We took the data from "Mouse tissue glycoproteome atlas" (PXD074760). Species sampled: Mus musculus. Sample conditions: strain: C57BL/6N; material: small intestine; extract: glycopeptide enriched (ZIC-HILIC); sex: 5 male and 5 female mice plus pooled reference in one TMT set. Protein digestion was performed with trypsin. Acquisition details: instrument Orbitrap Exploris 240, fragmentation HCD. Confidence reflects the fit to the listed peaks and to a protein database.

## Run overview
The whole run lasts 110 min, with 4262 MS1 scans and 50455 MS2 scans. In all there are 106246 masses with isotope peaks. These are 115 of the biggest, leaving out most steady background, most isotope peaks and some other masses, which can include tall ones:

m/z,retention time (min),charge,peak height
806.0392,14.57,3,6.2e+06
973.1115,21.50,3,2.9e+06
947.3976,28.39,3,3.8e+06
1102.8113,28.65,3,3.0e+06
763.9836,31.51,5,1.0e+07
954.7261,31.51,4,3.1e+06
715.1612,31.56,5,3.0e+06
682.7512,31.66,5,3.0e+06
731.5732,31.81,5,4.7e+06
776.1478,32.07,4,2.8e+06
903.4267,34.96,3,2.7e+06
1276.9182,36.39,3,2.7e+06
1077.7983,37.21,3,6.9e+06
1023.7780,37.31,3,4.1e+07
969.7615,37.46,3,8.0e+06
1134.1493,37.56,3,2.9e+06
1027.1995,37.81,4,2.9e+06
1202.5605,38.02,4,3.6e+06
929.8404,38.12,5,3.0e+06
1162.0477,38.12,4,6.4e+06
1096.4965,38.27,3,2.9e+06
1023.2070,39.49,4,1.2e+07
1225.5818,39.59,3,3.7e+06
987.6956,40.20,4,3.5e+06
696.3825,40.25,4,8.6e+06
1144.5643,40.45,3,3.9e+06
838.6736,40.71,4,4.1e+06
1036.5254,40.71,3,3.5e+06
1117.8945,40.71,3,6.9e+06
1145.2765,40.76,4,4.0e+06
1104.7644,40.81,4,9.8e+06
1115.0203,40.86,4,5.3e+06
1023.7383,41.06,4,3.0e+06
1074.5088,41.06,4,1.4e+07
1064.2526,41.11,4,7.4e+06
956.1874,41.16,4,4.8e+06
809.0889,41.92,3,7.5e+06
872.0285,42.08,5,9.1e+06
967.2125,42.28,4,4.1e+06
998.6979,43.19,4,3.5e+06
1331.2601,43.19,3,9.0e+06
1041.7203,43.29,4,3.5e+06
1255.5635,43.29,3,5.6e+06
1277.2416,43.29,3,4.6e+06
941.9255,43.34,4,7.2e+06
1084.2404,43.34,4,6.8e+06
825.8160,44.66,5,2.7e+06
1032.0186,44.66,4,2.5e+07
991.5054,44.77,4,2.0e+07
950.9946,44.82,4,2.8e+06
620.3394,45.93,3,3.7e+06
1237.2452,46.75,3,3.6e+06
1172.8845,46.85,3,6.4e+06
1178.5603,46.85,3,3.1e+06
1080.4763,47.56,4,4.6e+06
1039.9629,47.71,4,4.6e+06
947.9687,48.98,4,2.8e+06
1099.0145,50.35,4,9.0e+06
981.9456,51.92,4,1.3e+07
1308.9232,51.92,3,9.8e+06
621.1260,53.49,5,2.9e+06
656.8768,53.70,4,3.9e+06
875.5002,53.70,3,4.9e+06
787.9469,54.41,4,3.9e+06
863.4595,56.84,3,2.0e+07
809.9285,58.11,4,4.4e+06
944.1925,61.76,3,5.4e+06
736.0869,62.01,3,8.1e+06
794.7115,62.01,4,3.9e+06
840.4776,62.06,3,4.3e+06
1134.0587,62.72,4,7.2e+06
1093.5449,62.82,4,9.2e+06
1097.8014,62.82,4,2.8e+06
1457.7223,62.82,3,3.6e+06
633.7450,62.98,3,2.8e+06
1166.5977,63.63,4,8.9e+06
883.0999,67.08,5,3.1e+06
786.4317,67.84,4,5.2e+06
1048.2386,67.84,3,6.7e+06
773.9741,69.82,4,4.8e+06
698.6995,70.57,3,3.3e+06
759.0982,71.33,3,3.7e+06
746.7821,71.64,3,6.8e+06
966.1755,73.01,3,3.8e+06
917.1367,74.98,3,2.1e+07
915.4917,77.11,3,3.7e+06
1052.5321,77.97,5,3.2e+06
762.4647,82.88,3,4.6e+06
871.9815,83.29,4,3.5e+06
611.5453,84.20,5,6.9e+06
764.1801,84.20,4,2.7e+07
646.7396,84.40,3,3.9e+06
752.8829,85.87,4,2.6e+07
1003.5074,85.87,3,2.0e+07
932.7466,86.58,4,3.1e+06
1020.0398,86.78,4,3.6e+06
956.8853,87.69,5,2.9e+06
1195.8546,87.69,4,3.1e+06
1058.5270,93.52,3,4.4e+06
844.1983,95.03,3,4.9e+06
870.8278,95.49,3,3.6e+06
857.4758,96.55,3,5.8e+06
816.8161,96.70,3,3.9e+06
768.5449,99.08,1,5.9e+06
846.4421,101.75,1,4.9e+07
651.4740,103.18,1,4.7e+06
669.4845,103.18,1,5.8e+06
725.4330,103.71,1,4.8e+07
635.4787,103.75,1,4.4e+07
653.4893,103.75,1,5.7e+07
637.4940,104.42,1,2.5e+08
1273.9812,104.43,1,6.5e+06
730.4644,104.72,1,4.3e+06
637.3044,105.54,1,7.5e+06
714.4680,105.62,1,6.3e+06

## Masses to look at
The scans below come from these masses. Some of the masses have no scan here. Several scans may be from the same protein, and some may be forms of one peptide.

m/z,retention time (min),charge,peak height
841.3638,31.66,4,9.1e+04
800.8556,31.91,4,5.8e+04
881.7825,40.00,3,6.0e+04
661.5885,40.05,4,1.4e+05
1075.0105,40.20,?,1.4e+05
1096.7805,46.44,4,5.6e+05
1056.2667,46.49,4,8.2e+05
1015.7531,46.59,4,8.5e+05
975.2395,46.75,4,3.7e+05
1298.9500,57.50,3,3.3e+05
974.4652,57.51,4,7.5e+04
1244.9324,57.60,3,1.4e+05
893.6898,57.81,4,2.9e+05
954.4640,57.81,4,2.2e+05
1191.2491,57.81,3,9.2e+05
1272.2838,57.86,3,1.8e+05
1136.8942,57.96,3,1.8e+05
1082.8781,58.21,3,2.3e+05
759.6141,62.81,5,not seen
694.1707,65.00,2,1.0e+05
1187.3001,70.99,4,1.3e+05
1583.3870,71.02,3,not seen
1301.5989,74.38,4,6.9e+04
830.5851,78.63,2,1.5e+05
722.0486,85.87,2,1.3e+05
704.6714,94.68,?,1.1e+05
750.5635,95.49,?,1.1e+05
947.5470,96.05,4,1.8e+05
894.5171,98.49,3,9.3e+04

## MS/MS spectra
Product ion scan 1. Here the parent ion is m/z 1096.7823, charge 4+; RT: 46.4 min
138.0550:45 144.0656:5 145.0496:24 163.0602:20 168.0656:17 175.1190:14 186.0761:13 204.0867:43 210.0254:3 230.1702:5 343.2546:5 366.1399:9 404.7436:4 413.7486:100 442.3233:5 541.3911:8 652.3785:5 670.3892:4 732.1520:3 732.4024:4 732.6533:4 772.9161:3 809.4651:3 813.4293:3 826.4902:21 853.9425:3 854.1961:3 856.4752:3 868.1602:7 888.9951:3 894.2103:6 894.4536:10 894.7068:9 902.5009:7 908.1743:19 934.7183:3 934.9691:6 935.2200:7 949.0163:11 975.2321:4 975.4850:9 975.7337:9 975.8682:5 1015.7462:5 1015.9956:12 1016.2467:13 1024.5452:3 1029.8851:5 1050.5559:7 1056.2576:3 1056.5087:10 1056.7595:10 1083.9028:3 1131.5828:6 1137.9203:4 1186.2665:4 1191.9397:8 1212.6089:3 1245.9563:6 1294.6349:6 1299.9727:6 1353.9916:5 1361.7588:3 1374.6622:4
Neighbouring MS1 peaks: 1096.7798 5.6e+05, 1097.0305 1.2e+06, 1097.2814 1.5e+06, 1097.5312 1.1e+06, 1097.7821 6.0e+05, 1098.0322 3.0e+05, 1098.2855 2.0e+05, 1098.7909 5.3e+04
Fragment matches: y1 (175.1190), y7 (826.4902), y7(2+) (413.7486), b1 (343.2546), b2 (442.3233), b3 (541.3911), y7-17 (809.4651), y7-18(2+) (404.7436), ox HexNAc fragment (138.0550), ox HexNAc fragment (144.0656), ox HexNAc-2H2O (168.0656), ox HexNAc-H2O (186.0761), ox HexNAc (204.0867), ox HexHexNAc (366.1399), Y2(4+) (732.1520), Y1(3+) (908.1743), Y2(3+) (975.8682), Y3(3+) (1029.8851), Y4(3+) (1083.9028), Y5(3+) (1137.9203), internal PTSPLR (652.3785), whole tag (230.1702), Y2(4+) isotope (732.4024), Y2(4+) 2nd isotope (732.6533)
Call: [TMT6plex]-IVVPLNNRENISDPTSPLRR with an N-glycan of about 1865 Da, composition not settled, good, 90%
Source protein: Immunoglobulin J chain (Jchain, P01592)

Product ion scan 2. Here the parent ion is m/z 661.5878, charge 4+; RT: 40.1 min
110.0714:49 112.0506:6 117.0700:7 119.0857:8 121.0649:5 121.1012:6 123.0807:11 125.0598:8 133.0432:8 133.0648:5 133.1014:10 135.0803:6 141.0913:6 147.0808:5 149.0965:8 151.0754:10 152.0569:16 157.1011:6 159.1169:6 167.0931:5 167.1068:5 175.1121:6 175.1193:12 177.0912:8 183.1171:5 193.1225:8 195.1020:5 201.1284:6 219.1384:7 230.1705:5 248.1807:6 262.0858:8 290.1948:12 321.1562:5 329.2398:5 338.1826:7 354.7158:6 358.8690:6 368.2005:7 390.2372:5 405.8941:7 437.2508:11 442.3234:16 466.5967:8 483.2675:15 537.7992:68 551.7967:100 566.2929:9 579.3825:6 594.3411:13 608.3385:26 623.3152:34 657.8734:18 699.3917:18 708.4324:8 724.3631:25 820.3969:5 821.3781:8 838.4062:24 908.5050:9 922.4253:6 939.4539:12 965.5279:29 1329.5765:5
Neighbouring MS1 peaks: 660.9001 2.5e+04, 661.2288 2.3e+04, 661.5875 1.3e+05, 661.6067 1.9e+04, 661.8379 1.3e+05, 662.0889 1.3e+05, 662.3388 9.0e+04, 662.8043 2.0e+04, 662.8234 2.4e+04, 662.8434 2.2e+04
Fragment matches: y1 (175.1193), y2 (338.1826), y3 (437.2508), y4 (566.2929), y5 (623.3152), y6 (724.3631), y7 (838.4062), y8 (939.4539), y11 (1329.5765), b1 (329.2398), b2 (442.3234), b3 (579.3825), b3(2+) (290.1948), b4(2+) (354.7158), b5(2+) (390.2372), b6 (908.5050), b7 (965.5279), b7(2+) (483.2675), b8(2+) (551.7967), b8(3+) (368.2005), b9(2+) (608.3385), b9(3+) (405.8941), b10(2+) (657.8734), y2-17 (321.1562), y7-18 (820.3969), y7-17 (821.3781), y8-17 (922.4253), b11-18(2+) (699.3917), internal TC[Carbamidomethyl] (262.0858), imm(H) (110.0714), imm(C(cam)) (133.0432), whole tag (230.1705)
Call: [TMT6plex]-VLHEAEGHIVTC[Carbamidomethyl]ETNTGEVYR, firm, 99%
Source protein: Small nuclear ribonucleoprotein Sm D3 (Snrpd3, P62320)

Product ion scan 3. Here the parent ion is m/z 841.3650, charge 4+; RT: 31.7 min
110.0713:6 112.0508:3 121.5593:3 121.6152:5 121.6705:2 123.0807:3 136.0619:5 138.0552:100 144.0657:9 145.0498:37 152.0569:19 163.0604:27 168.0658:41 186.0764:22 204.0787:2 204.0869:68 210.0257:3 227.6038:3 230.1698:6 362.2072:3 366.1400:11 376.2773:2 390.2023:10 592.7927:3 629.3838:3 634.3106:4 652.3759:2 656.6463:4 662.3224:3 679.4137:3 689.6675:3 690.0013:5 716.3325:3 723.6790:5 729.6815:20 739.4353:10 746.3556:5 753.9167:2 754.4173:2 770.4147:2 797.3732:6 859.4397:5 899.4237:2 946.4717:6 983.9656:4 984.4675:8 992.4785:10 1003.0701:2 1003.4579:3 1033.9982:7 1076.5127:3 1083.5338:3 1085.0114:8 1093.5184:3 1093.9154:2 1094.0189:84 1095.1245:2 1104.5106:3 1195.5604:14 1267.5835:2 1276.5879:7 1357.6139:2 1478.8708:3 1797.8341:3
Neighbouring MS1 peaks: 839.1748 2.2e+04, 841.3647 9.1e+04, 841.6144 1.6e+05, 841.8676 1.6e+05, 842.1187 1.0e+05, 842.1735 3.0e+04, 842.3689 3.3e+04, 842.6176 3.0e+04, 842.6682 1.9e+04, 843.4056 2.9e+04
Fragment matches: b1 (390.2023), b5 (746.3556), b6 (859.4397), b7 (946.4717), b8 (1083.5338), b9(2+) (592.7927), b10-18(2+) (634.3106), a1 (362.2072), ox HexNAc fragment (138.0552), ox HexNAc fragment (144.0657), ox HexNAc-2H2O (168.0658), ox HexNAc-H2O (186.0764), ox HexNAc (204.0869), ox HexHexNAc (366.1400), Y1(3+) (729.6815), Y2(3+) (797.3732), Y0(2+) (992.4785), Y1(2+) (1094.0189), Y2(2+) (1195.5604), Y3(2+) (1276.5879), Y4(2+) (1357.6139), imm(H) (110.0713), whole tag (230.1698)
Call: [TMT6plex]-C[Carbamidomethyl]PMAGISHTTWHSN[Glycan:HexNAc2Hex6]R, good, 90%
Source protein: Lysosomal thioesterase PPT2 (Ppt2, O35448)

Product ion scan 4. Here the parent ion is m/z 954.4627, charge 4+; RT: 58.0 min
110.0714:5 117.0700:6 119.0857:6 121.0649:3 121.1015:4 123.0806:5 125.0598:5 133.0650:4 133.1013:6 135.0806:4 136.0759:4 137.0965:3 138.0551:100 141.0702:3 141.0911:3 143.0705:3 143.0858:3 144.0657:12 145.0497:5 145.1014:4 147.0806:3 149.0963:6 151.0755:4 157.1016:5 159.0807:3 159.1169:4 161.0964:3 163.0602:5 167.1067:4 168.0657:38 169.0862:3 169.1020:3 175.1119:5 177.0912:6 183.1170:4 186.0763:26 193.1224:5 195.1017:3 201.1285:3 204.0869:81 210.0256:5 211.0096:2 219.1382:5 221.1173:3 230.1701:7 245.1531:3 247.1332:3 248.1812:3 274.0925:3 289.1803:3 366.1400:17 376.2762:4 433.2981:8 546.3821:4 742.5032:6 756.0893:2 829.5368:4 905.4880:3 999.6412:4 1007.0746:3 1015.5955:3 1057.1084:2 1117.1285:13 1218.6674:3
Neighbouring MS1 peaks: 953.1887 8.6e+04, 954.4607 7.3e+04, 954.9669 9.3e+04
Fragment matches: y1 (376.2762), y2 (433.2981), y3 (546.3821), y5 (742.5032), y6 (829.5368), y8 (999.6412), ox HexNAc fragment (138.0551), ox HexNAc fragment (144.0657), ox HexNAc-2H2O (168.0657), ox HexNAc-H2O (186.0763), ox HexNAc (204.0869), ox HexHexNAc (366.1400), Y0(2+) (1015.5955), Y1(2+) (1117.1285), Y2(2+) (1218.6674), whole tag (230.1701)
Call: [TMT6plex]-IWVN[Glycan:HexNAc4Hex6]SSDGISPVIGK[TMT6plex], good, 90%
Source protein: Sucrase-isomaltase, intestinal (Mgam, A0A571BF69)

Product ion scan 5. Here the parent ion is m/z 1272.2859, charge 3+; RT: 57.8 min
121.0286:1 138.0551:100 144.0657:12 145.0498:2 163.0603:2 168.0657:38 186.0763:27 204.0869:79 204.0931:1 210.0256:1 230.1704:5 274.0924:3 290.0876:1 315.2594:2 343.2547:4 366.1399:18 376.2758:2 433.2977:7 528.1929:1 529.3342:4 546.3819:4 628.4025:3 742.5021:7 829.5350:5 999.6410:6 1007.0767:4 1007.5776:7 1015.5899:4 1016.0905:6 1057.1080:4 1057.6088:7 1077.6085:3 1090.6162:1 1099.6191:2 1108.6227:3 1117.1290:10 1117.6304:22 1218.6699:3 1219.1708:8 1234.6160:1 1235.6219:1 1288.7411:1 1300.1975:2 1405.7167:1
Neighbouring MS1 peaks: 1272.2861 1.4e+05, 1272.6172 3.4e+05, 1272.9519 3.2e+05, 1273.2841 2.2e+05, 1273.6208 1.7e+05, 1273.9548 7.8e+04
Fragment matches: y1 (376.2758), y2 (433.2977), y3 (546.3819), y5 (742.5021), y6 (829.5350), y8 (999.6410), y11 (1288.7411), b1 (343.2547), b2 (529.3342), b3 (628.4025), a1 (315.2594), ox HexNAc fragment (138.0551), ox HexNAc fragment (144.0657), ox HexNAc-2H2O (168.0657), ox HexNAc-H2O (186.0763), ox HexNAc (204.0869), ox HexHexNAc (366.1399), ox Hex2HexNAc (528.1929), Y0(2+) (1015.5899), Y1(2+) (1117.1290), Y2(2+) (1218.6699), whole tag (230.1704), Y0(2+) isotope (1016.0905), Y1(2+) isotope (1117.6304), Y2(2+) isotope (1219.1708)
Call: [TMT6plex]-IWVNSSDGISPVIGK[TMT6plex] plus an N-glycan near 1785 Da; its composition is open, good, 90%
Source protein: Sucrase-isomaltase, intestinal (Mgam, A0A571BF69)

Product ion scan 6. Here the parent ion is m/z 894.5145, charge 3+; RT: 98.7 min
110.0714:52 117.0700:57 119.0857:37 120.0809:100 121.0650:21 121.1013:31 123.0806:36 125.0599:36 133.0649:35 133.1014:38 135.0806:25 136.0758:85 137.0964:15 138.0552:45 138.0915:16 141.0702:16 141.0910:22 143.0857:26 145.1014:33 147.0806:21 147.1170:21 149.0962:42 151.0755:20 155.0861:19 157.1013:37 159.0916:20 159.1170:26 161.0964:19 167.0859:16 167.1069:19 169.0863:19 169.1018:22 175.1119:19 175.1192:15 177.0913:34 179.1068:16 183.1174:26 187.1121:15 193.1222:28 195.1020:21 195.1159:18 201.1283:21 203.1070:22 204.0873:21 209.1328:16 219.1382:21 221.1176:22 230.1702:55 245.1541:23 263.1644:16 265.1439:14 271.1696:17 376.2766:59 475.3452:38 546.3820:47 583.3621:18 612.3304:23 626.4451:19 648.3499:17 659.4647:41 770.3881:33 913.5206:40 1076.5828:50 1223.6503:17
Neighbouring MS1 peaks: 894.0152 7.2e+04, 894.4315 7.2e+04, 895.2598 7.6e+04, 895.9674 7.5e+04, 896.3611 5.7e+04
Fragment matches: y1 (376.2766), y2 (475.3452), y3 (546.3820), y4 (659.4647), b4 (626.4451), b7 (913.5206), b8 (1076.5828), b9 (1223.6503), imm(F) (120.0809), imm(Y) (136.0758), whole tag (230.1702)
Call: [TMT6plex]-IIGIN[Deamidated]GDYFANMVVDAVLAVK[TMT6plex], good, 85%
Source protein: T-complex protein 1 subunit alpha (Tcp1, P11983)

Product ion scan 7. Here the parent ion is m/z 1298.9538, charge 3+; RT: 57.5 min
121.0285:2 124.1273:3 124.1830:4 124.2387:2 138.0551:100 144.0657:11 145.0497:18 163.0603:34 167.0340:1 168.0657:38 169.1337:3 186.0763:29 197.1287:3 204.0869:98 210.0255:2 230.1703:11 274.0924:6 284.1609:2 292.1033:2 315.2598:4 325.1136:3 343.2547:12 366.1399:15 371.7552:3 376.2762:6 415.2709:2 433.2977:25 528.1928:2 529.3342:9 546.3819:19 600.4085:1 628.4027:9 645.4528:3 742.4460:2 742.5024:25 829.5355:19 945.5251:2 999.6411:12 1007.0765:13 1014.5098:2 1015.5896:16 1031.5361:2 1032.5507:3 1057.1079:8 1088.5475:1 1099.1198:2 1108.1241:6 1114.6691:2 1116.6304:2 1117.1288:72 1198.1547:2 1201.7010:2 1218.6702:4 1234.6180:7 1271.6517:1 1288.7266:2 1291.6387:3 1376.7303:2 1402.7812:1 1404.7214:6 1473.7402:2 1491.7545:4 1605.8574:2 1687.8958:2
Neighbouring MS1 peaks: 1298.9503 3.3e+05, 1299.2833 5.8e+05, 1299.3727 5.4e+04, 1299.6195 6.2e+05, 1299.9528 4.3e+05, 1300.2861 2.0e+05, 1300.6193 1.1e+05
Fragment matches: y1 (376.2762), y2 (433.2977), y3 (546.3819), y4 (645.4528), y5 (742.5024), y5(2+) (371.7552), y6 (829.5355), y6(2+) (415.2709), y8 (999.6411), y9 (1114.6691), y10 (1201.7010), y11 (1288.7266), y12 (1402.7812), b1 (343.2547), b2 (529.3342), b3 (628.4027), b4 (742.4460), b7 (1031.5361), b7-17 (1014.5098), b10-17 (1271.6517), a1 (315.2598), a3 (600.4085), ox HexNAc fragment (138.0551), ox HexNAc fragment (144.0657), ox HexNAc-2H2O (168.0657), ox HexNAc-H2O (186.0763), ox HexNAc (204.0869), ox HexHexNAc (366.1399), ox Hex2HexNAc (528.1928), Y0(2+) (1015.5896), Y1(2+) (1117.1288), Y2(2+) (1218.6702), internal PV-28 (169.1337), internal PV (197.1287), internal SPV (284.1609), whole tag (230.1703)
Call: [TMT6plex]-IWVNSSDGISPVIGK[TMT6plex] carrying about 1865 Da of N-glycan of unsettled composition, good, 90%
Source protein: Sucrase-isomaltase, intestinal (Mgam, A0A571BF69)

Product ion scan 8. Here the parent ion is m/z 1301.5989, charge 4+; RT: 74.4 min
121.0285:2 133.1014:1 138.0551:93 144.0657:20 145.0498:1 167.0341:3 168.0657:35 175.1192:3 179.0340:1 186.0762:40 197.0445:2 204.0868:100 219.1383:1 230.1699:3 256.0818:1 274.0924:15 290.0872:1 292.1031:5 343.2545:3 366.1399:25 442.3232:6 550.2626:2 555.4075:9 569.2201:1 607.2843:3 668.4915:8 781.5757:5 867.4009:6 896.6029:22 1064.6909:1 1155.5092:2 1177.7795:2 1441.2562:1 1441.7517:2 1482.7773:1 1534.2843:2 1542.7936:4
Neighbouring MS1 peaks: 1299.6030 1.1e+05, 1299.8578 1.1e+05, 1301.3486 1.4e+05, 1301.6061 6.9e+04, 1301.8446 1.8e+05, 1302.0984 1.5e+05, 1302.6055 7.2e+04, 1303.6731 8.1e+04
Fragment matches: y1 (175.1192), y4 (550.2626), y5 (607.2843), y7 (867.4009), y10 (1155.5092), b1 (343.2545), b2 (442.3232), b3 (555.4075), b4 (668.4915), b5 (781.5757), b6 (896.6029), b8 (1064.6909), b9 (1177.7795), ox HexNAc fragment (138.0551), ox HexNAc fragment (144.0657), ox HexNAc-2H2O (168.0657), ox HexNAc-H2O (186.0762), ox HexNAc (204.0868), ox HexHexNAc (366.1399), Y0(2+) (1441.2562), Y1(2+) (1542.7936), whole tag (230.1699), Y0(2+) isotope (1441.7517)
Call: [TMT6plex]-LVIILDPAISNNSFSSNPYGPYDR plus an N-glycan near 2321 Da; its composition is open, taking the precursor as the M+1 isotope peak, good, 90%
Source protein: Sucrase-isomaltase, intestinal (Mgam, A0A571BF69)

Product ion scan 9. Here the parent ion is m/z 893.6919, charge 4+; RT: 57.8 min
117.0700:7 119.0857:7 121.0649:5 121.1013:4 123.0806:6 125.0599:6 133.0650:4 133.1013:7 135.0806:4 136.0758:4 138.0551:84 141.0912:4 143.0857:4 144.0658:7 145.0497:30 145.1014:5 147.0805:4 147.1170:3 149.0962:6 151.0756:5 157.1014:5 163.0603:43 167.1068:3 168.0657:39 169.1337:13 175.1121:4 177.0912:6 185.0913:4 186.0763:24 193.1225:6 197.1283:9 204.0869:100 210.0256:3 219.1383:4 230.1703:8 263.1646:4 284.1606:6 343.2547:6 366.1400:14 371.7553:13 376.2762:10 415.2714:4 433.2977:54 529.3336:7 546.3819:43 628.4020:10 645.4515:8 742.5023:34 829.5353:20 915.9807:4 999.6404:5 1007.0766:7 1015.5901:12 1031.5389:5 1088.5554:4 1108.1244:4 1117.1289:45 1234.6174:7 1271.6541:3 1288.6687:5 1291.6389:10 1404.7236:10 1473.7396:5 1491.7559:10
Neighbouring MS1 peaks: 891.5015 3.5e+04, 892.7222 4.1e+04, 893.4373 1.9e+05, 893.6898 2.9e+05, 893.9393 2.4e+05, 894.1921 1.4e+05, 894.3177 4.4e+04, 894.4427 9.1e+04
Fragment matches: y1 (376.2762), y2 (433.2977), y3 (546.3819), y4 (645.4515), y5 (742.5023), y5(2+) (371.7553), y6 (829.5353), y6(2+) (415.2714), y8 (999.6404), b1 (343.2547), b2 (529.3336), b3 (628.4020), b7 (1031.5389), b8 (1088.5554), b10 (1288.6687), b10-17 (1271.6541), ox HexNAc fragment (138.0551), ox HexNAc fragment (144.0658), ox HexNAc-2H2O (168.0657), ox HexNAc-H2O (186.0763), ox HexNAc (204.0869), ox HexHexNAc (366.1400), Y0(2+) (1015.5901), Y1(2+) (1117.1289), internal PV-28 (169.1337), internal SP (185.0913), internal PV (197.1283), internal SPV (284.1606), whole tag (230.1703)
Call: [TMT6plex]-IWVNSSDGISPVIGK[TMT6plex] plus an N-glycan near 1541 Da; its composition is open, taking the precursor as the M+1 isotope peak, good, 90%
Source protein: Sucrase-isomaltase, intestinal (Mgam, A0A571BF69)

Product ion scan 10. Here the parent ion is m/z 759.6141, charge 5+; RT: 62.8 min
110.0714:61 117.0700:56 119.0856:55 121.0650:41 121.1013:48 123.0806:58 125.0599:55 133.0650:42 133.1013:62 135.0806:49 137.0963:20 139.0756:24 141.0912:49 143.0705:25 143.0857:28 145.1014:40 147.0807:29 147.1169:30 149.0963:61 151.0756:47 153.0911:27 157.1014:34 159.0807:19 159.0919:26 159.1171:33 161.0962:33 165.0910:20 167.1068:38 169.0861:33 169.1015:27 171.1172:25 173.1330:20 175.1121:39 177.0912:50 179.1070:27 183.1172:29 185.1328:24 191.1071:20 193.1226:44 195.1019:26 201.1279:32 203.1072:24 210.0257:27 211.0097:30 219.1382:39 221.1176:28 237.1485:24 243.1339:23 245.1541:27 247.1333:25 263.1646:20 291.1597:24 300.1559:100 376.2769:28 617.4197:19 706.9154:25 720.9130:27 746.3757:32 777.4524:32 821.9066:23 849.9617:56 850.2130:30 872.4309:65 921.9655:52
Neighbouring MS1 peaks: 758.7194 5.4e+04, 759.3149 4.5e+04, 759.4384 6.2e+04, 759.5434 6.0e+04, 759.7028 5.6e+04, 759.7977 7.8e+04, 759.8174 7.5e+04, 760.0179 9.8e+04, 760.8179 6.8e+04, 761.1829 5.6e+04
Fragment matches: y1 (376.2769), y12(2+) (821.9066), y13(2+) (872.4309), y14(2+) (921.9655), b2 (243.1339), b3 (300.1559), imm(H) (110.0714)
Call: [Acetyl]-SIGVPIK[TMT6plex]VLHEAEGHIVTC[Carbamidomethyl]ETNTGEVYRGK[TMT6plex], tentative, 60%
Source protein: Small nuclear ribonucleoprotein Sm D3 (Snrpd3, P62320), if the peptide is right

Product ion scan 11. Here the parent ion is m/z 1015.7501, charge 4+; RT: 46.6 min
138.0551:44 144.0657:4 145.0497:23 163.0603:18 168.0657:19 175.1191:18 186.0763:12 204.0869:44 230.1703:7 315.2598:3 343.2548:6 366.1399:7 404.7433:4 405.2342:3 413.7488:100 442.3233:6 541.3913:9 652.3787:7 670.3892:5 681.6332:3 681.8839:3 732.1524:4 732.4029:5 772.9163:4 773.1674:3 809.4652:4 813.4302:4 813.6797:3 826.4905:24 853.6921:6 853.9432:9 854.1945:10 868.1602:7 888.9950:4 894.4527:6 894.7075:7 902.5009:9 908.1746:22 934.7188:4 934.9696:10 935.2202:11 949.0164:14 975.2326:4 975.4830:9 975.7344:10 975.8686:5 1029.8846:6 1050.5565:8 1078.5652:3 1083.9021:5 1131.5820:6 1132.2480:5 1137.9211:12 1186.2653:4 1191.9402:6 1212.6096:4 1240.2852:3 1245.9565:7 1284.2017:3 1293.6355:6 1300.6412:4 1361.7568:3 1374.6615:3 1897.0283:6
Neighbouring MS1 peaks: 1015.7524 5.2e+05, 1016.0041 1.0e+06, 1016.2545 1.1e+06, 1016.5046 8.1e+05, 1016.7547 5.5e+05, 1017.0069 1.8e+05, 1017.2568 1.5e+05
Fragment matches: y1 (175.1191), y7 (826.4905), y7(2+) (413.7488), b1 (343.2548), b2 (442.3233), b3 (541.3913), y7-17 (809.4652), y7-18(2+) (404.7433), y7-17(2+) (405.2342), a1 (315.2598), ox HexNAc fragment (138.0551), ox HexNAc fragment (144.0657), ox HexNAc-2H2O (168.0657), ox HexNAc-H2O (186.0763), ox HexNAc (204.0869), ox HexHexNAc (366.1399), Y2(4+) (732.1524), Y5(4+) (853.6921), Y1(3+) (908.1746), Y2(3+) (975.8686), Y3(3+) (1029.8846), Y4(3+) (1083.9021), Y5(3+) (1137.9211), internal PTSPLR (652.3787), whole tag (230.1703), Y2(4+) isotope (732.4029), Y5(4+) isotope (853.9432), Y5(4+) 2nd isotope (854.1945)
Call: [TMT6plex]-IVVPLNNREN[Glycan:HexNAc2Hex7]ISDPTSPLRR, good, 90%
Source protein: Immunoglobulin J chain (Jchain, P01592)

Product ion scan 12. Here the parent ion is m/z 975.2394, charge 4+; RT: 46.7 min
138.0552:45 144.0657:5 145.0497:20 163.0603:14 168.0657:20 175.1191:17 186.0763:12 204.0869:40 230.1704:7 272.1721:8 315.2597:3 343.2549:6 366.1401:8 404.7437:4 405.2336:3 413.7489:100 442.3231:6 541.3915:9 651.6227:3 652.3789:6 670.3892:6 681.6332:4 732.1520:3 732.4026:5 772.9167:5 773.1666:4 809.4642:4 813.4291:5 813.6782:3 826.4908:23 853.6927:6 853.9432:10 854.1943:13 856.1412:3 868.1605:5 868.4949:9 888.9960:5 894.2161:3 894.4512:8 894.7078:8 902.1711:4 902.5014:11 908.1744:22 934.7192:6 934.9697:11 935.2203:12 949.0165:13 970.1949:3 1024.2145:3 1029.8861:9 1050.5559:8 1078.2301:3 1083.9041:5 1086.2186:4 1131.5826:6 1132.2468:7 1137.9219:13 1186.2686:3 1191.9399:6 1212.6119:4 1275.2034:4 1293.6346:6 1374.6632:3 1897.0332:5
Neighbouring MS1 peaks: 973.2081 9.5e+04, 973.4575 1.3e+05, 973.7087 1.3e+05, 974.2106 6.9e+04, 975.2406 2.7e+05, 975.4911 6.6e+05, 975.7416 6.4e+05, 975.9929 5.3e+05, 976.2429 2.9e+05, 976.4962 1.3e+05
Fragment matches: y1 (175.1191), y7 (826.4908), y7(2+) (413.7489), b1 (343.2549), b2 (442.3231), b3 (541.3915), y7-17 (809.4642), y7-18(2+) (404.7437), y7-17(2+) (405.2336), a1 (315.2597), ox HexNAc fragment (138.0552), ox HexNAc fragment (144.0657), ox HexNAc-2H2O (168.0657), ox HexNAc-H2O (186.0763), ox HexNAc (204.0869), ox HexHexNAc (366.1401), Y2(4+) (732.1520), Y5(4+) (853.6927), Y1(3+) (908.1744), Y3(3+) (1029.8861), Y4(3+) (1083.9041), Y5(3+) (1137.9219), internal PTSPLR (652.3789), whole tag (230.1704), Y2(4+) isotope (732.4026), Y5(4+) isotope (853.9432), Y5(4+) 2nd isotope (854.1943)
Call: [TMT6plex]-IVVPLNNRENISDPTSPLRR plus an N-glycan near 1379 Da; its composition is open, good, 90%
Source protein: Immunoglobulin J chain (Jchain, P01592)

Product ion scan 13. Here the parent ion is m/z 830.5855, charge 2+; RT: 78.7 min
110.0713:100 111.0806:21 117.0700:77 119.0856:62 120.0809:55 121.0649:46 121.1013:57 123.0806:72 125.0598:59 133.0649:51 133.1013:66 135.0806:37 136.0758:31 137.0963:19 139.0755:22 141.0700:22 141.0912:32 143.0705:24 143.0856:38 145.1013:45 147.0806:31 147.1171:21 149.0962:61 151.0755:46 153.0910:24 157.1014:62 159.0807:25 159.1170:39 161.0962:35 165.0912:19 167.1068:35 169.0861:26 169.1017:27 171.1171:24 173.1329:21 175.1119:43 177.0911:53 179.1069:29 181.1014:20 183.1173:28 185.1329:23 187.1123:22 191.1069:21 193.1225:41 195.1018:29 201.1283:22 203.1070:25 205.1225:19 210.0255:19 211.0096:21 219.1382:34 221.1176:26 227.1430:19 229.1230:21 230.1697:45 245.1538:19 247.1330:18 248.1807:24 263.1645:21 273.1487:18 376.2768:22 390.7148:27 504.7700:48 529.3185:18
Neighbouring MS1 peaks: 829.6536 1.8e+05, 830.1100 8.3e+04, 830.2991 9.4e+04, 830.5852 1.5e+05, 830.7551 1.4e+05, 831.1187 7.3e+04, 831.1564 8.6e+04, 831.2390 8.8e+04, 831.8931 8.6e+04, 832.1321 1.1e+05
Fragment matches: nothing assigned
Call: no peptide assigned

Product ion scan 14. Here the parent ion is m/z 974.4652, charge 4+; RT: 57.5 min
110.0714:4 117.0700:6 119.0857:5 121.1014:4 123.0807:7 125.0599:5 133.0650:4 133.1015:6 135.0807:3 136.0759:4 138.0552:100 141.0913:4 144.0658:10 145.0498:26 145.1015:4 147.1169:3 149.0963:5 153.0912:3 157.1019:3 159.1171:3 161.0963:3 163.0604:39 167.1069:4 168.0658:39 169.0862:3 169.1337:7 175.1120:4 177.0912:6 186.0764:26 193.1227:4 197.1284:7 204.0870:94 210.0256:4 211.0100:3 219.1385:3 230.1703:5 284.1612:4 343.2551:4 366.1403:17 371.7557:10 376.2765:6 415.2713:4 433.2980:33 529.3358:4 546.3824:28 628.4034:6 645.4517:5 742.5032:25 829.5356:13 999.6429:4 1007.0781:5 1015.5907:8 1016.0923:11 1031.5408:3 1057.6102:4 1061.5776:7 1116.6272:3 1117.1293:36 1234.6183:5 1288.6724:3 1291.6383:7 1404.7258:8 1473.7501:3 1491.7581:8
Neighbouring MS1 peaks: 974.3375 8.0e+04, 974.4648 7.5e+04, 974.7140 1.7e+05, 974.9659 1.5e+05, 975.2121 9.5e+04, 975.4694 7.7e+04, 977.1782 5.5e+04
Fragment matches: y1 (376.2765), y2 (433.2980), y3 (546.3824), y4 (645.4517), y5 (742.5032), y5(2+) (371.7557), y6 (829.5356), y6(2+) (415.2713), y8 (999.6429), b1 (343.2551), b2 (529.3358), b3 (628.4034), b7 (1031.5408), b10 (1288.6724), ox HexNAc fragment (138.0552), ox HexNAc fragment (144.0658), ox HexNAc-2H2O (168.0658), ox HexNAc-H2O (186.0764), ox HexNAc (204.0870), ox HexHexNAc (366.1403), Y0(2+) (1015.5907), Y1(2+) (1117.1293), internal PV-28 (169.1337), internal PV (197.1284), internal SPV (284.1612), whole tag (230.1703), Y0(2+) isotope (1016.0923)
Call: [TMT6plex]-IWVNSSDGISPVIGK[TMT6plex] plus an N-glycan near 1865 Da; its composition is open, good, 90%
Source protein: Sucrase-isomaltase, intestinal (Mgam, A0A571BF69)

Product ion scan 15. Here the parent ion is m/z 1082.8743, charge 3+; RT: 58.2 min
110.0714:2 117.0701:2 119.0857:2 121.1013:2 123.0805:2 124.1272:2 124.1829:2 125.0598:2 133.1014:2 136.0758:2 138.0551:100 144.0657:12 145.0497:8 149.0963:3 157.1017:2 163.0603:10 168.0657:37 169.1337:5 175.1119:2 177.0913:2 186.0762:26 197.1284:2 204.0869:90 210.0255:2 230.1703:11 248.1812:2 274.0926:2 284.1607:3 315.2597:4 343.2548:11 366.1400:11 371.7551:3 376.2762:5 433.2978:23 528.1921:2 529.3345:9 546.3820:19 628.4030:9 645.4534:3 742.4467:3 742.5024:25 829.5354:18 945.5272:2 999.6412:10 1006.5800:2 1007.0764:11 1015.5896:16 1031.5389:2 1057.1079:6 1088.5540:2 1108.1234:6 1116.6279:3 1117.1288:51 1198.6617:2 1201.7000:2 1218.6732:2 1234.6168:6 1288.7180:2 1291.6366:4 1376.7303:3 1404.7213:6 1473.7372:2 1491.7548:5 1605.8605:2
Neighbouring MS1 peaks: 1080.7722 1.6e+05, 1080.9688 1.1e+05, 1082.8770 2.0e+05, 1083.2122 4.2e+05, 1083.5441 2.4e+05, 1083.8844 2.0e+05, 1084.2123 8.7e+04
Fragment matches: y1 (376.2762), y2 (433.2978), y3 (546.3820), y4 (645.4534), y5 (742.5024), y5(2+) (371.7551), y6 (829.5354), y8 (999.6412), y10 (1201.7000), b1 (343.2548), b2 (529.3345), b3 (628.4030), b4 (742.4467), b7 (1031.5389), b8 (1088.5540), a1 (315.2597), ox HexNAc fragment (138.0551), ox HexNAc fragment (144.0657), ox HexNAc-2H2O (168.0657), ox HexNAc-H2O (186.0762), ox HexNAc (204.0869), ox HexHexNAc (366.1400), ox Hex2HexNAc (528.1921), Y0(2+) (1015.5896), Y1(2+) (1117.1288), Y2(2+) (1218.6732), internal PV-28 (169.1337), internal PV (197.1284), internal SPV (284.1607), whole tag (230.1703)
Call: [TMT6plex]-IWVN[Glycan:HexNAc2Hex5]SSDGISPVIGK[TMT6plex], good, 90%
Source protein: Sucrase-isomaltase, intestinal (Mgam, A0A571BF69)

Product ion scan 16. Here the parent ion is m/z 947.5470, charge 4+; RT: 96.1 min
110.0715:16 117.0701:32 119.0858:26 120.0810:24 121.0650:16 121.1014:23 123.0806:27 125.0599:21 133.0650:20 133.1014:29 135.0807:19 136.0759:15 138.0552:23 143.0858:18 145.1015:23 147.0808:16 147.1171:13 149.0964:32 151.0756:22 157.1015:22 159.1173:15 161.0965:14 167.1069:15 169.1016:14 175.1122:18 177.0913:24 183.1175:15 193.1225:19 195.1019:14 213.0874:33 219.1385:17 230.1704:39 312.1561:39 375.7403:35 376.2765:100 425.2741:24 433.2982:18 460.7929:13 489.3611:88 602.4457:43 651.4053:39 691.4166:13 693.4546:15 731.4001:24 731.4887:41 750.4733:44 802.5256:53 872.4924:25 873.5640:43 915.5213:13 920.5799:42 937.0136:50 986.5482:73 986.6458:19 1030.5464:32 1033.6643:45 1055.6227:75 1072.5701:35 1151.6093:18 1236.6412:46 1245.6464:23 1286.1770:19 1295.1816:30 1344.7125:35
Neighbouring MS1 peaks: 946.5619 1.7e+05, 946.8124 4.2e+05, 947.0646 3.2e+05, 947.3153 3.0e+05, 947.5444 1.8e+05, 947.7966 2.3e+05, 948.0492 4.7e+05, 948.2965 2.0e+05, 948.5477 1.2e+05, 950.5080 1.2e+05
Fragment matches: y1 (376.2765), y2 (489.3611), y3 (602.4457), y4 (731.4887), y5 (802.5256), y6 (873.5640), y7 (986.6458), b4 (731.4001), b6 (915.5213), b7 (1030.5464), b11(2+) (872.4924), b12(2+) (937.0136), b13(2+) (986.5482), b15(2+) (1072.5701), b17(2+) (1151.6093), b19(2+) (1245.6464), b20(2+) (1295.1816), b21(2+) (1344.7125), b19-18(2+) (1236.6412), b20-18(2+) (1286.1770), whole tag (230.1704)
Call: [TMT6plex]-VLC[Carbamidomethyl]ELADLQDK[TMT6plex]EVGDGTTSVVIIAAELLK[TMT6plex], firm, 99%
Source protein: T-complex protein 1 subunit alpha (Tcp1, P11983)
Probably co-isolated: [TMT6plex]-LPPNVVAIPDVVQAATGADILVFVVPHQFIGK[TMT6plex]/4 at m/z 946.56, with y2 (433.2982), b4 (651.4053), y4 (693.4546), b5 (750.4733), b7 (920.5799), b8 (1033.6643), y7 (1055.6227)

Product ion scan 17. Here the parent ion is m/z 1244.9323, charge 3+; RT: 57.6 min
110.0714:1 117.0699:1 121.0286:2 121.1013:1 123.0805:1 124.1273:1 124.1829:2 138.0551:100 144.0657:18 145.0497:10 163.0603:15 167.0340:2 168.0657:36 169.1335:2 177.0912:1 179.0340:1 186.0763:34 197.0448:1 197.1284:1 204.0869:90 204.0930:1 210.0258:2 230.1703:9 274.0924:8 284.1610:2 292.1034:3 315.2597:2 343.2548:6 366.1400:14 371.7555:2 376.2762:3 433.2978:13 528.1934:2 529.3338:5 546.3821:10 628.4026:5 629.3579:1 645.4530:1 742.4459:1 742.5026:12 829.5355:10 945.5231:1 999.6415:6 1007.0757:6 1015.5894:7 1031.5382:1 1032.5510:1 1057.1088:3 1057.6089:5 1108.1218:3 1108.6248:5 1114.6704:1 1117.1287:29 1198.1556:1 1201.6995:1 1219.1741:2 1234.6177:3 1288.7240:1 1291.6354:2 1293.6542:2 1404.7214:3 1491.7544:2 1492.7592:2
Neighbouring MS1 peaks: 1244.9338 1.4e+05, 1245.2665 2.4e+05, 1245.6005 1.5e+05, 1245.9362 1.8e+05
Fragment matches: y1 (376.2762), y2 (433.2978), y3 (546.3821), y4 (645.4530), y5 (742.5026), y5(2+) (371.7555), y6 (829.5355), y8 (999.6415), y9 (1114.6704), y10 (1201.6995), y11 (1288.7240), b1 (343.2548), b2 (529.3338), b3 (628.4026), b4 (742.4459), b7 (1031.5382), a1 (315.2597), ox HexNAc fragment (138.0551), ox HexNAc fragment (144.0657), ox HexNAc-2H2O (168.0657), ox HexNAc-H2O (186.0763), ox HexNAc (204.0869), ox HexHexNAc (366.1400), ox Hex2HexNAc (528.1934), Y0(2+) (1015.5894), Y1(2+) (1117.1287), internal PV-28 (169.1335), internal PV (197.1284), internal SPV (284.1610), whole tag (230.1703)
Call: [TMT6plex]-IWVNSSDGISPVIGK[TMT6plex], glycosylated (about 1703 Da of glycan, composition uncertain), good, 90%
Source protein: Sucrase-isomaltase, intestinal (Mgam, A0A571BF69)

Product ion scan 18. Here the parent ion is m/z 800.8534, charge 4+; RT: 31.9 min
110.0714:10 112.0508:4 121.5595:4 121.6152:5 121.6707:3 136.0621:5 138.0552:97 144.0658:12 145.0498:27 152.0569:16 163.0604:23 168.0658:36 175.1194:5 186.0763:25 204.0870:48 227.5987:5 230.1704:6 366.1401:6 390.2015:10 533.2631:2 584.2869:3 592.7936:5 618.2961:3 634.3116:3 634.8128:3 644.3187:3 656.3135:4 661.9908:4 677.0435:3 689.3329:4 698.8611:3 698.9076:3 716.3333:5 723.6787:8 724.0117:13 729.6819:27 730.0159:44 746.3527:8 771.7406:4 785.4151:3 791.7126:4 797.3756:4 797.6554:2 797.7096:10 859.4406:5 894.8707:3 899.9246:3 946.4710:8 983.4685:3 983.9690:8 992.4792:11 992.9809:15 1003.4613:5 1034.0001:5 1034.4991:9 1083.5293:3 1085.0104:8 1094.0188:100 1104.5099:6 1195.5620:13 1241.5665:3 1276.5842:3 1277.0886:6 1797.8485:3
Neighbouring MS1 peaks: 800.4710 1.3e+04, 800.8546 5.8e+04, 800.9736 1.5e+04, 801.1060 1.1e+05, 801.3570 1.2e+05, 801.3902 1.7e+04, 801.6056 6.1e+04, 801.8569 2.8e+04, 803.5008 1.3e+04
Fragment matches: y1 (175.1194), b1 (390.2015), b3 (618.2961), b4 (689.3329), b5 (746.3527), b6 (859.4406), b7 (946.4710), b8 (1083.5293), b9(2+) (592.7936), b8-18(2+) (533.2631), b10-18(2+) (634.3116), ox HexNAc fragment (138.0552), ox HexNAc fragment (144.0658), ox HexNAc-2H2O (168.0658), ox HexNAc-H2O (186.0763), ox HexNAc (204.0870), ox HexHexNAc (366.1401), Y0(3+) (661.9908), Y1(3+) (729.6819), Y2(3+) (797.3756), Y0(2+) (992.4792), Y1(2+) (1094.0188), Y2(2+) (1195.5620), Y3(2+) (1276.5842), imm(H) (110.0714), whole tag (230.1704), b10-18(2+) isotope (634.8128), Y1(3+) isotope (730.0159), Y2(3+) isotope (797.7096), Y0(2+) isotope (992.9809), Y3(2+) isotope (1277.0886)
Call: [TMT6plex]-C[Carbamidomethyl]PMAGISHTTWHSN[Glycan:HexNAc2Hex5]R, good, 90%
Source protein: Lysosomal thioesterase PPT2 (Ppt2, O35448)

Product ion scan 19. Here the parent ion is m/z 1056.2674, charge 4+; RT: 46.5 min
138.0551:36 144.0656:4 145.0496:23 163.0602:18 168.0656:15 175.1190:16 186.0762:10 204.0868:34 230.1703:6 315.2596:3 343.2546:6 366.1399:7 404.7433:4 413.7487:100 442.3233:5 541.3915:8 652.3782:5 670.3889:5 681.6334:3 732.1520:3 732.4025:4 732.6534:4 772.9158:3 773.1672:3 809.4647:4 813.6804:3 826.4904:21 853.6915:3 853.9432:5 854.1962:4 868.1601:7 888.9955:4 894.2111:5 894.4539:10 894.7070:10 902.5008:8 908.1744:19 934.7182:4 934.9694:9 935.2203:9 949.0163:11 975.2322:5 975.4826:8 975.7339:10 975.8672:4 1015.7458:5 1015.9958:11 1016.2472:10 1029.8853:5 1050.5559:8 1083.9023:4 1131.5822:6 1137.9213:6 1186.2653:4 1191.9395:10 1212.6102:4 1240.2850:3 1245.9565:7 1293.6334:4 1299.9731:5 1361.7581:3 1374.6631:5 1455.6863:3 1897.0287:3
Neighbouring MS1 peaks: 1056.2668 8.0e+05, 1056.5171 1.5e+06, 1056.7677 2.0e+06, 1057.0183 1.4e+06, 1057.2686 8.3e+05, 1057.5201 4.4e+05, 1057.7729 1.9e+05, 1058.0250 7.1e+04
Fragment matches: y1 (175.1190), y7 (826.4904), y7(2+) (413.7487), b1 (343.2546), b2 (442.3233), b3 (541.3915), y7-17 (809.4647), y7-18(2+) (404.7433), a1 (315.2596), ox HexNAc fragment (138.0551), ox HexNAc fragment (144.0656), ox HexNAc-2H2O (168.0656), ox HexNAc-H2O (186.0762), ox HexNAc (204.0868), ox HexHexNAc (366.1399), Y2(4+) (732.1520), Y5(4+) (853.6915), Y1(3+) (908.1744), Y2(3+) (975.8672), Y3(3+) (1029.8853), Y4(3+) (1083.9023), Y5(3+) (1137.9213), internal PTSPLR (652.3782), whole tag (230.1703), Y2(4+) isotope (732.4025), Y2(4+) 2nd isotope (732.6534), Y5(4+) isotope (853.9432), Y5(4+) 2nd isotope (854.1962)
Call: [TMT6plex]-IVVPLNNRENISDPTSPLRR plus an N-glycan near 1703 Da; its composition is open, good, 90%
Source protein: Immunoglobulin J chain (Jchain, P01592)

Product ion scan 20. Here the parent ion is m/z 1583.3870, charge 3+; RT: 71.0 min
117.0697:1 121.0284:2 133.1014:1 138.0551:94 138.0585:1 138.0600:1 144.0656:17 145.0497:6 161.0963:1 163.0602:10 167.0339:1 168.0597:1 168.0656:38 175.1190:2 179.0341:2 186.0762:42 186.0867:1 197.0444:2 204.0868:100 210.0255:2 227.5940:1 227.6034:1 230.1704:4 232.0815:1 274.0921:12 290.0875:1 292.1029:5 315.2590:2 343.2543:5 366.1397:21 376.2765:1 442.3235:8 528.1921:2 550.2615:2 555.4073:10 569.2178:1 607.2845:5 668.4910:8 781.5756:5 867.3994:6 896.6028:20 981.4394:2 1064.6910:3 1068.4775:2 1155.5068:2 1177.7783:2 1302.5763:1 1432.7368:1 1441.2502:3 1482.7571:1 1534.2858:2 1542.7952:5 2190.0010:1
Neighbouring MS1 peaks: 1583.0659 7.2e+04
Fragment matches: y1 (175.1190), y4 (550.2615), y5 (607.2845), y7 (867.3994), y8 (981.4394), y9 (1068.4775), y10 (1155.5068), y11 (1302.5763), b1 (343.2543), b2 (442.3235), b3 (555.4073), b4 (668.4910), b5 (781.5756), b6 (896.6028), b8 (1064.6910), b9 (1177.7783), a1 (315.2590), ox HexNAc fragment (138.0551), ox HexNAc fragment (144.0656), ox HexNAc-2H2O (168.0656), ox HexNAc-H2O (186.0762), ox HexNAc (204.0868), ox HexHexNAc (366.1397), ox Hex2HexNAc (528.1921), Y0(2+) (1441.2502), Y1(2+) (1542.7952), whole tag (230.1704)
Call: [TMT6plex]-LVIILDPAISNNSFSSNPYGPYDR carrying about 1865 Da of N-glycan of unsettled composition, taking the precursor as the M+2 isotope peak, good, 90%
Source protein: Sucrase-isomaltase, intestinal (Mgam, A0A571BF69)

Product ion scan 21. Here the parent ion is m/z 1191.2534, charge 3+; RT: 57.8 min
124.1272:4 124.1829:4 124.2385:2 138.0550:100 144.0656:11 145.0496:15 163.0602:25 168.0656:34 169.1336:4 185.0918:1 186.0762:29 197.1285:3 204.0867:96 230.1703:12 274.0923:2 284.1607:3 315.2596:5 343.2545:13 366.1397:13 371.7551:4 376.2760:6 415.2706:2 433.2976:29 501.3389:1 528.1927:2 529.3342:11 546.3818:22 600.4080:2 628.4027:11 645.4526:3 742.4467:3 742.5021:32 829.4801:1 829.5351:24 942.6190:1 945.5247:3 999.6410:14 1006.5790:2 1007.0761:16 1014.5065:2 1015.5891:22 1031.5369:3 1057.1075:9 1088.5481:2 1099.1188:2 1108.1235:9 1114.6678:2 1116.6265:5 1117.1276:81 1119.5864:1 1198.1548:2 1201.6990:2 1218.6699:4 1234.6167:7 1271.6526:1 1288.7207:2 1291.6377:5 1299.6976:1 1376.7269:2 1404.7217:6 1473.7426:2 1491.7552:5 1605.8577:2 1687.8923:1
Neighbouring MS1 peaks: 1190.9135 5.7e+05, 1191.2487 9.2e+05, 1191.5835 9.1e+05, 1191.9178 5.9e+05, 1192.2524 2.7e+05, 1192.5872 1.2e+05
Fragment matches: y1 (376.2760), y2 (433.2976), y3 (546.3818), y4 (645.4526), y5 (742.5021), y5(2+) (371.7551), y6 (829.5351), y6(2+) (415.2706), y7 (942.6190), y8 (999.6410), y9 (1114.6678), y10 (1201.6990), y11 (1288.7207), b1 (343.2545), b2 (529.3342), b3 (628.4027), b4 (742.4467), b5 (829.4801), b7 (1031.5369), b8 (1088.5481), b7-17 (1014.5065), b10-17 (1271.6526), a1 (315.2596), a2 (501.3389), a3 (600.4080), ox HexNAc fragment (138.0550), ox HexNAc fragment (144.0656), ox HexNAc-2H2O (168.0656), ox HexNAc-H2O (186.0762), ox HexNAc (204.0867), ox HexHexNAc (366.1397), ox Hex2HexNAc (528.1927), Y0(2+) (1015.5891), Y1(2+) (1117.1276), Y2(2+) (1218.6699), Y3(2+) (1299.6976), internal PV-28 (169.1336), internal SP (185.0918), internal PV (197.1285), internal SPV (284.1607), whole tag (230.1703)
Call: [TMT6plex]-IWVNSSDGISPVIGK[TMT6plex] with an N-glycan of about 1541 Da, composition not settled, taking the precursor as the M+1 isotope peak, good, 90%
Source protein: Sucrase-isomaltase, intestinal (Mgam, A0A571BF69)

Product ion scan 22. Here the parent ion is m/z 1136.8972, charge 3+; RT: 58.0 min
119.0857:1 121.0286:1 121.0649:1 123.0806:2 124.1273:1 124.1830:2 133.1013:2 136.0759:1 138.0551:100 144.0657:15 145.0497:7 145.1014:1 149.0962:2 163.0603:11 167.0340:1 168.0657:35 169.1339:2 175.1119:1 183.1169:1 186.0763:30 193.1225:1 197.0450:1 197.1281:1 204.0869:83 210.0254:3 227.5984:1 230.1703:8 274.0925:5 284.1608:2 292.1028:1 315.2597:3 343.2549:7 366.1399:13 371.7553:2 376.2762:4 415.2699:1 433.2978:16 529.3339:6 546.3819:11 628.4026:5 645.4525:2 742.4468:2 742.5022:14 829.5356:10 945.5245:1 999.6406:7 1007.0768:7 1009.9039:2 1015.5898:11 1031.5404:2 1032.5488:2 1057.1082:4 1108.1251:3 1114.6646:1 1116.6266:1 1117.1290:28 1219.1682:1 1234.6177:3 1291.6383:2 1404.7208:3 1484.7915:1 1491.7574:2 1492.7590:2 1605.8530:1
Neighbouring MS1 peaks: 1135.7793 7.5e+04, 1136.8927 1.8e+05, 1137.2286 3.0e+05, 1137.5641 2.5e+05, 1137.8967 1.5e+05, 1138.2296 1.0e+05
Fragment matches: y1 (376.2762), y2 (433.2978), y3 (546.3819), y4 (645.4525), y5 (742.5022), y5(2+) (371.7553), y6 (829.5356), y6(2+) (415.2699), y8 (999.6406), y9 (1114.6646), b1 (343.2549), b2 (529.3339), b3 (628.4026), b4 (742.4468), b7 (1031.5404), b12 (1484.7915), a1 (315.2597), ox HexNAc fragment (138.0551), ox HexNAc fragment (144.0657), ox HexNAc-2H2O (168.0657), ox HexNAc-H2O (186.0763), ox HexNAc (204.0869), ox HexHexNAc (366.1399), Y0(2+) (1015.5898), Y1(2+) (1117.1290), internal PV-28 (169.1339), internal PV (197.1281), internal SPV (284.1608), whole tag (230.1703), b7 isotope (1032.5488)
Call: [TMT6plex]-IWVNSSDGISPVIGK[TMT6plex] plus an N-glycan near 1379 Da; its composition is open, good, 90%
Source protein: Sucrase-isomaltase, intestinal (Mgam, A0A571BF69)

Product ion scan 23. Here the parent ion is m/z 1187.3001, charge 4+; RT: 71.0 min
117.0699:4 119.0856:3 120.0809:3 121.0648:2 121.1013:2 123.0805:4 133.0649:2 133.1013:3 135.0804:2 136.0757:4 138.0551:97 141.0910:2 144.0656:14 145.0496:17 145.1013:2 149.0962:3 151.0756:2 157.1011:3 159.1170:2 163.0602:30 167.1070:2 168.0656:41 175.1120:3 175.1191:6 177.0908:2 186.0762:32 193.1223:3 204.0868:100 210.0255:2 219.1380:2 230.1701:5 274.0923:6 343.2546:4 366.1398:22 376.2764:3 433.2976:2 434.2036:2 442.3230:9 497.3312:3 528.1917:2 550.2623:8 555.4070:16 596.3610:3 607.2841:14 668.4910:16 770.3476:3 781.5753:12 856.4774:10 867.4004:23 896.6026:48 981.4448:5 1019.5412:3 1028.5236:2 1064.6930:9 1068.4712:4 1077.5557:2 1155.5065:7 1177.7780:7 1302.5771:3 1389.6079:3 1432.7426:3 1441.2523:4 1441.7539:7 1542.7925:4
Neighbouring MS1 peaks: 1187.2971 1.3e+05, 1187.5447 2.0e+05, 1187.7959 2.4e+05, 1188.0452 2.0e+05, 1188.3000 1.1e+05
Fragment matches: y1 (175.1191), y4 (550.2623), y5 (607.2841), y6 (770.3476), y7 (867.4004), y7(2+) (434.2036), y8 (981.4448), y9 (1068.4712), y10 (1155.5065), y11 (1302.5771), y12 (1389.6079), b1 (343.2546), b2 (442.3230), b3 (555.4070), b4 (668.4910), b5 (781.5753), b6 (896.6026), b8 (1064.6930), b9 (1177.7780), ox HexNAc fragment (138.0551), ox HexNAc fragment (144.0656), ox HexNAc-2H2O (168.0656), ox HexNAc-H2O (186.0762), ox HexNAc (204.0868), ox HexHexNAc (366.1398), ox Hex2HexNAc (528.1917), Y0(2+) (1441.2523), Y1(2+) (1542.7925), imm(F) (120.0809), imm(Y) (136.0757), whole tag (230.1701), Y0(2+) isotope (1441.7539)
Call: [TMT6plex]-LVIILDPAISNNSFSSNPYGPYDR with an N-glycan of about 1865 Da, composition not settled, good, 90%
Source protein: Sucrase-isomaltase, intestinal (Mgam, A0A571BF69)

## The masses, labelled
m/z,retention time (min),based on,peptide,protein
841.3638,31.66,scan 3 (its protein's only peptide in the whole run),[TMT6plex]-C[Carbamidomethyl]PMAGISHTTWHSN[Glycan:HexNAc2Hex6]R,Ppt2 (rests on one peptide)
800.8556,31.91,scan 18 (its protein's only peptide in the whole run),[TMT6plex]-C[Carbamidomethyl]PMAGISHTTWHSN[Glycan:HexNAc2Hex5]R,Ppt2 (rests on one peptide)
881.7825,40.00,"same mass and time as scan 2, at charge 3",[TMT6plex]-VLHEAEGHIVTC[Carbamidomethyl]ETNTGEVYR,Snrpd3
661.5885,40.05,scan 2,[TMT6plex]-VLHEAEGHIVTC[Carbamidomethyl]ETNTGEVYR,Snrpd3
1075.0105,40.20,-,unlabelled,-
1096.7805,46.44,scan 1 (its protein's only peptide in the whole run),[TMT6plex]-IVVPLNNRENISDPTSPLRR carrying about 1865 Da of N-glycan of unsettled composition,Jchain (rests on one peptide)
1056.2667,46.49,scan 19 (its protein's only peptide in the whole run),"[TMT6plex]-IVVPLNNRENISDPTSPLRR with an N-glycan of about 1703 Da, composition not settled",Jchain (rests on one peptide)
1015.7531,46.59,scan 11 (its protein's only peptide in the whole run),[TMT6plex]-IVVPLNNREN[Glycan:HexNAc2Hex7]ISDPTSPLRR,Jchain (rests on one peptide)
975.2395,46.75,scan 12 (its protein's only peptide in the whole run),"[TMT6plex]-IVVPLNNRENISDPTSPLRR, glycosylated (about 1379 Da of glycan, composition uncertain)",Jchain (rests on one peptide)
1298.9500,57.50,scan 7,"[TMT6plex]-IWVNSSDGISPVIGK[TMT6plex] with an N-glycan of about 1865 Da, composition not settled",Mgam
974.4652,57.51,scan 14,"[TMT6plex]-IWVNSSDGISPVIGK[TMT6plex], glycosylated (about 1865 Da of glycan, composition uncertain)",Mgam
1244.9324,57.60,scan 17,"[TMT6plex]-IWVNSSDGISPVIGK[TMT6plex], glycosylated (about 1703 Da of glycan, composition uncertain)",Mgam
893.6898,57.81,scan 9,"[TMT6plex]-IWVNSSDGISPVIGK[TMT6plex] plus an N-glycan near 1541 Da; its composition is open, taking the precursor as the M+1 isotope peak",Mgam
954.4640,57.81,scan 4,[TMT6plex]-IWVN[Glycan:HexNAc4Hex6]SSDGISPVIGK[TMT6plex],Mgam
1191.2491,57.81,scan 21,"[TMT6plex]-IWVNSSDGISPVIGK[TMT6plex], glycosylated (about 1541 Da of glycan, composition uncertain), taking the precursor as the M+1 isotope peak",Mgam
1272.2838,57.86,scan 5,"[TMT6plex]-IWVNSSDGISPVIGK[TMT6plex], glycosylated (about 1785 Da of glycan, composition uncertain)",Mgam
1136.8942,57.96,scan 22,[TMT6plex]-IWVNSSDGISPVIGK[TMT6plex] plus an N-glycan near 1379 Da; its composition is open,Mgam
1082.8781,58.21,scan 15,[TMT6plex]-IWVN[Glycan:HexNAc2Hex5]SSDGISPVIGK[TMT6plex],Mgam
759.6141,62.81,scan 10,[Acetyl]-SIGVPIK[TMT6plex]VLHEAEGHIVTC[Carbamidomethyl]ETNTGEVYRGK[TMT6plex] (uncertain),"Snrpd3, if the peptide is right"
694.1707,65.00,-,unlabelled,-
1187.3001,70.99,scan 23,[TMT6plex]-LVIILDPAISNNSFSSNPYGPYDR plus an N-glycan near 1865 Da; its composition is open,Mgam
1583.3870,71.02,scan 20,"[TMT6plex]-LVIILDPAISNNSFSSNPYGPYDR carrying about 1865 Da of N-glycan of unsettled composition, taking the precursor as the M+2 isotope peak",Mgam
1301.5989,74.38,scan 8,"[TMT6plex]-LVIILDPAISNNSFSSNPYGPYDR, glycosylated (about 2321 Da of glycan, composition uncertain), taking the precursor as the M+1 isotope peak",Mgam
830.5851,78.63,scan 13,unlabelled,-
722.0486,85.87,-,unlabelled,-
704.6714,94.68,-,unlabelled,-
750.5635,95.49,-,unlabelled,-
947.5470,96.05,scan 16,[TMT6plex]-VLC[Carbamidomethyl]ELADLQDK[TMT6plex]EVGDGTTSVVIIAAELLK[TMT6plex],Tcp1
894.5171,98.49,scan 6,[TMT6plex]-IIGIN[Deamidated]GDYFANMVVDAVLAVK[TMT6plex],Tcp1

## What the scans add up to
- Scans 4, 5, 7, 8, 9, 14, 15, 17, 20, 21, 22 and 23: 2 peptides of Sucrase-isomaltase, intestinal (Mgam, A0A571BF69). These scans cover residues 421-444 and 450-464 of its 3616 residues.
- Scans 6 and 16: 2 peptides of T-complex protein 1 subunit alpha (Tcp1, P11983). These scans cover residues 74-102 and 160-180 of its 556 residues.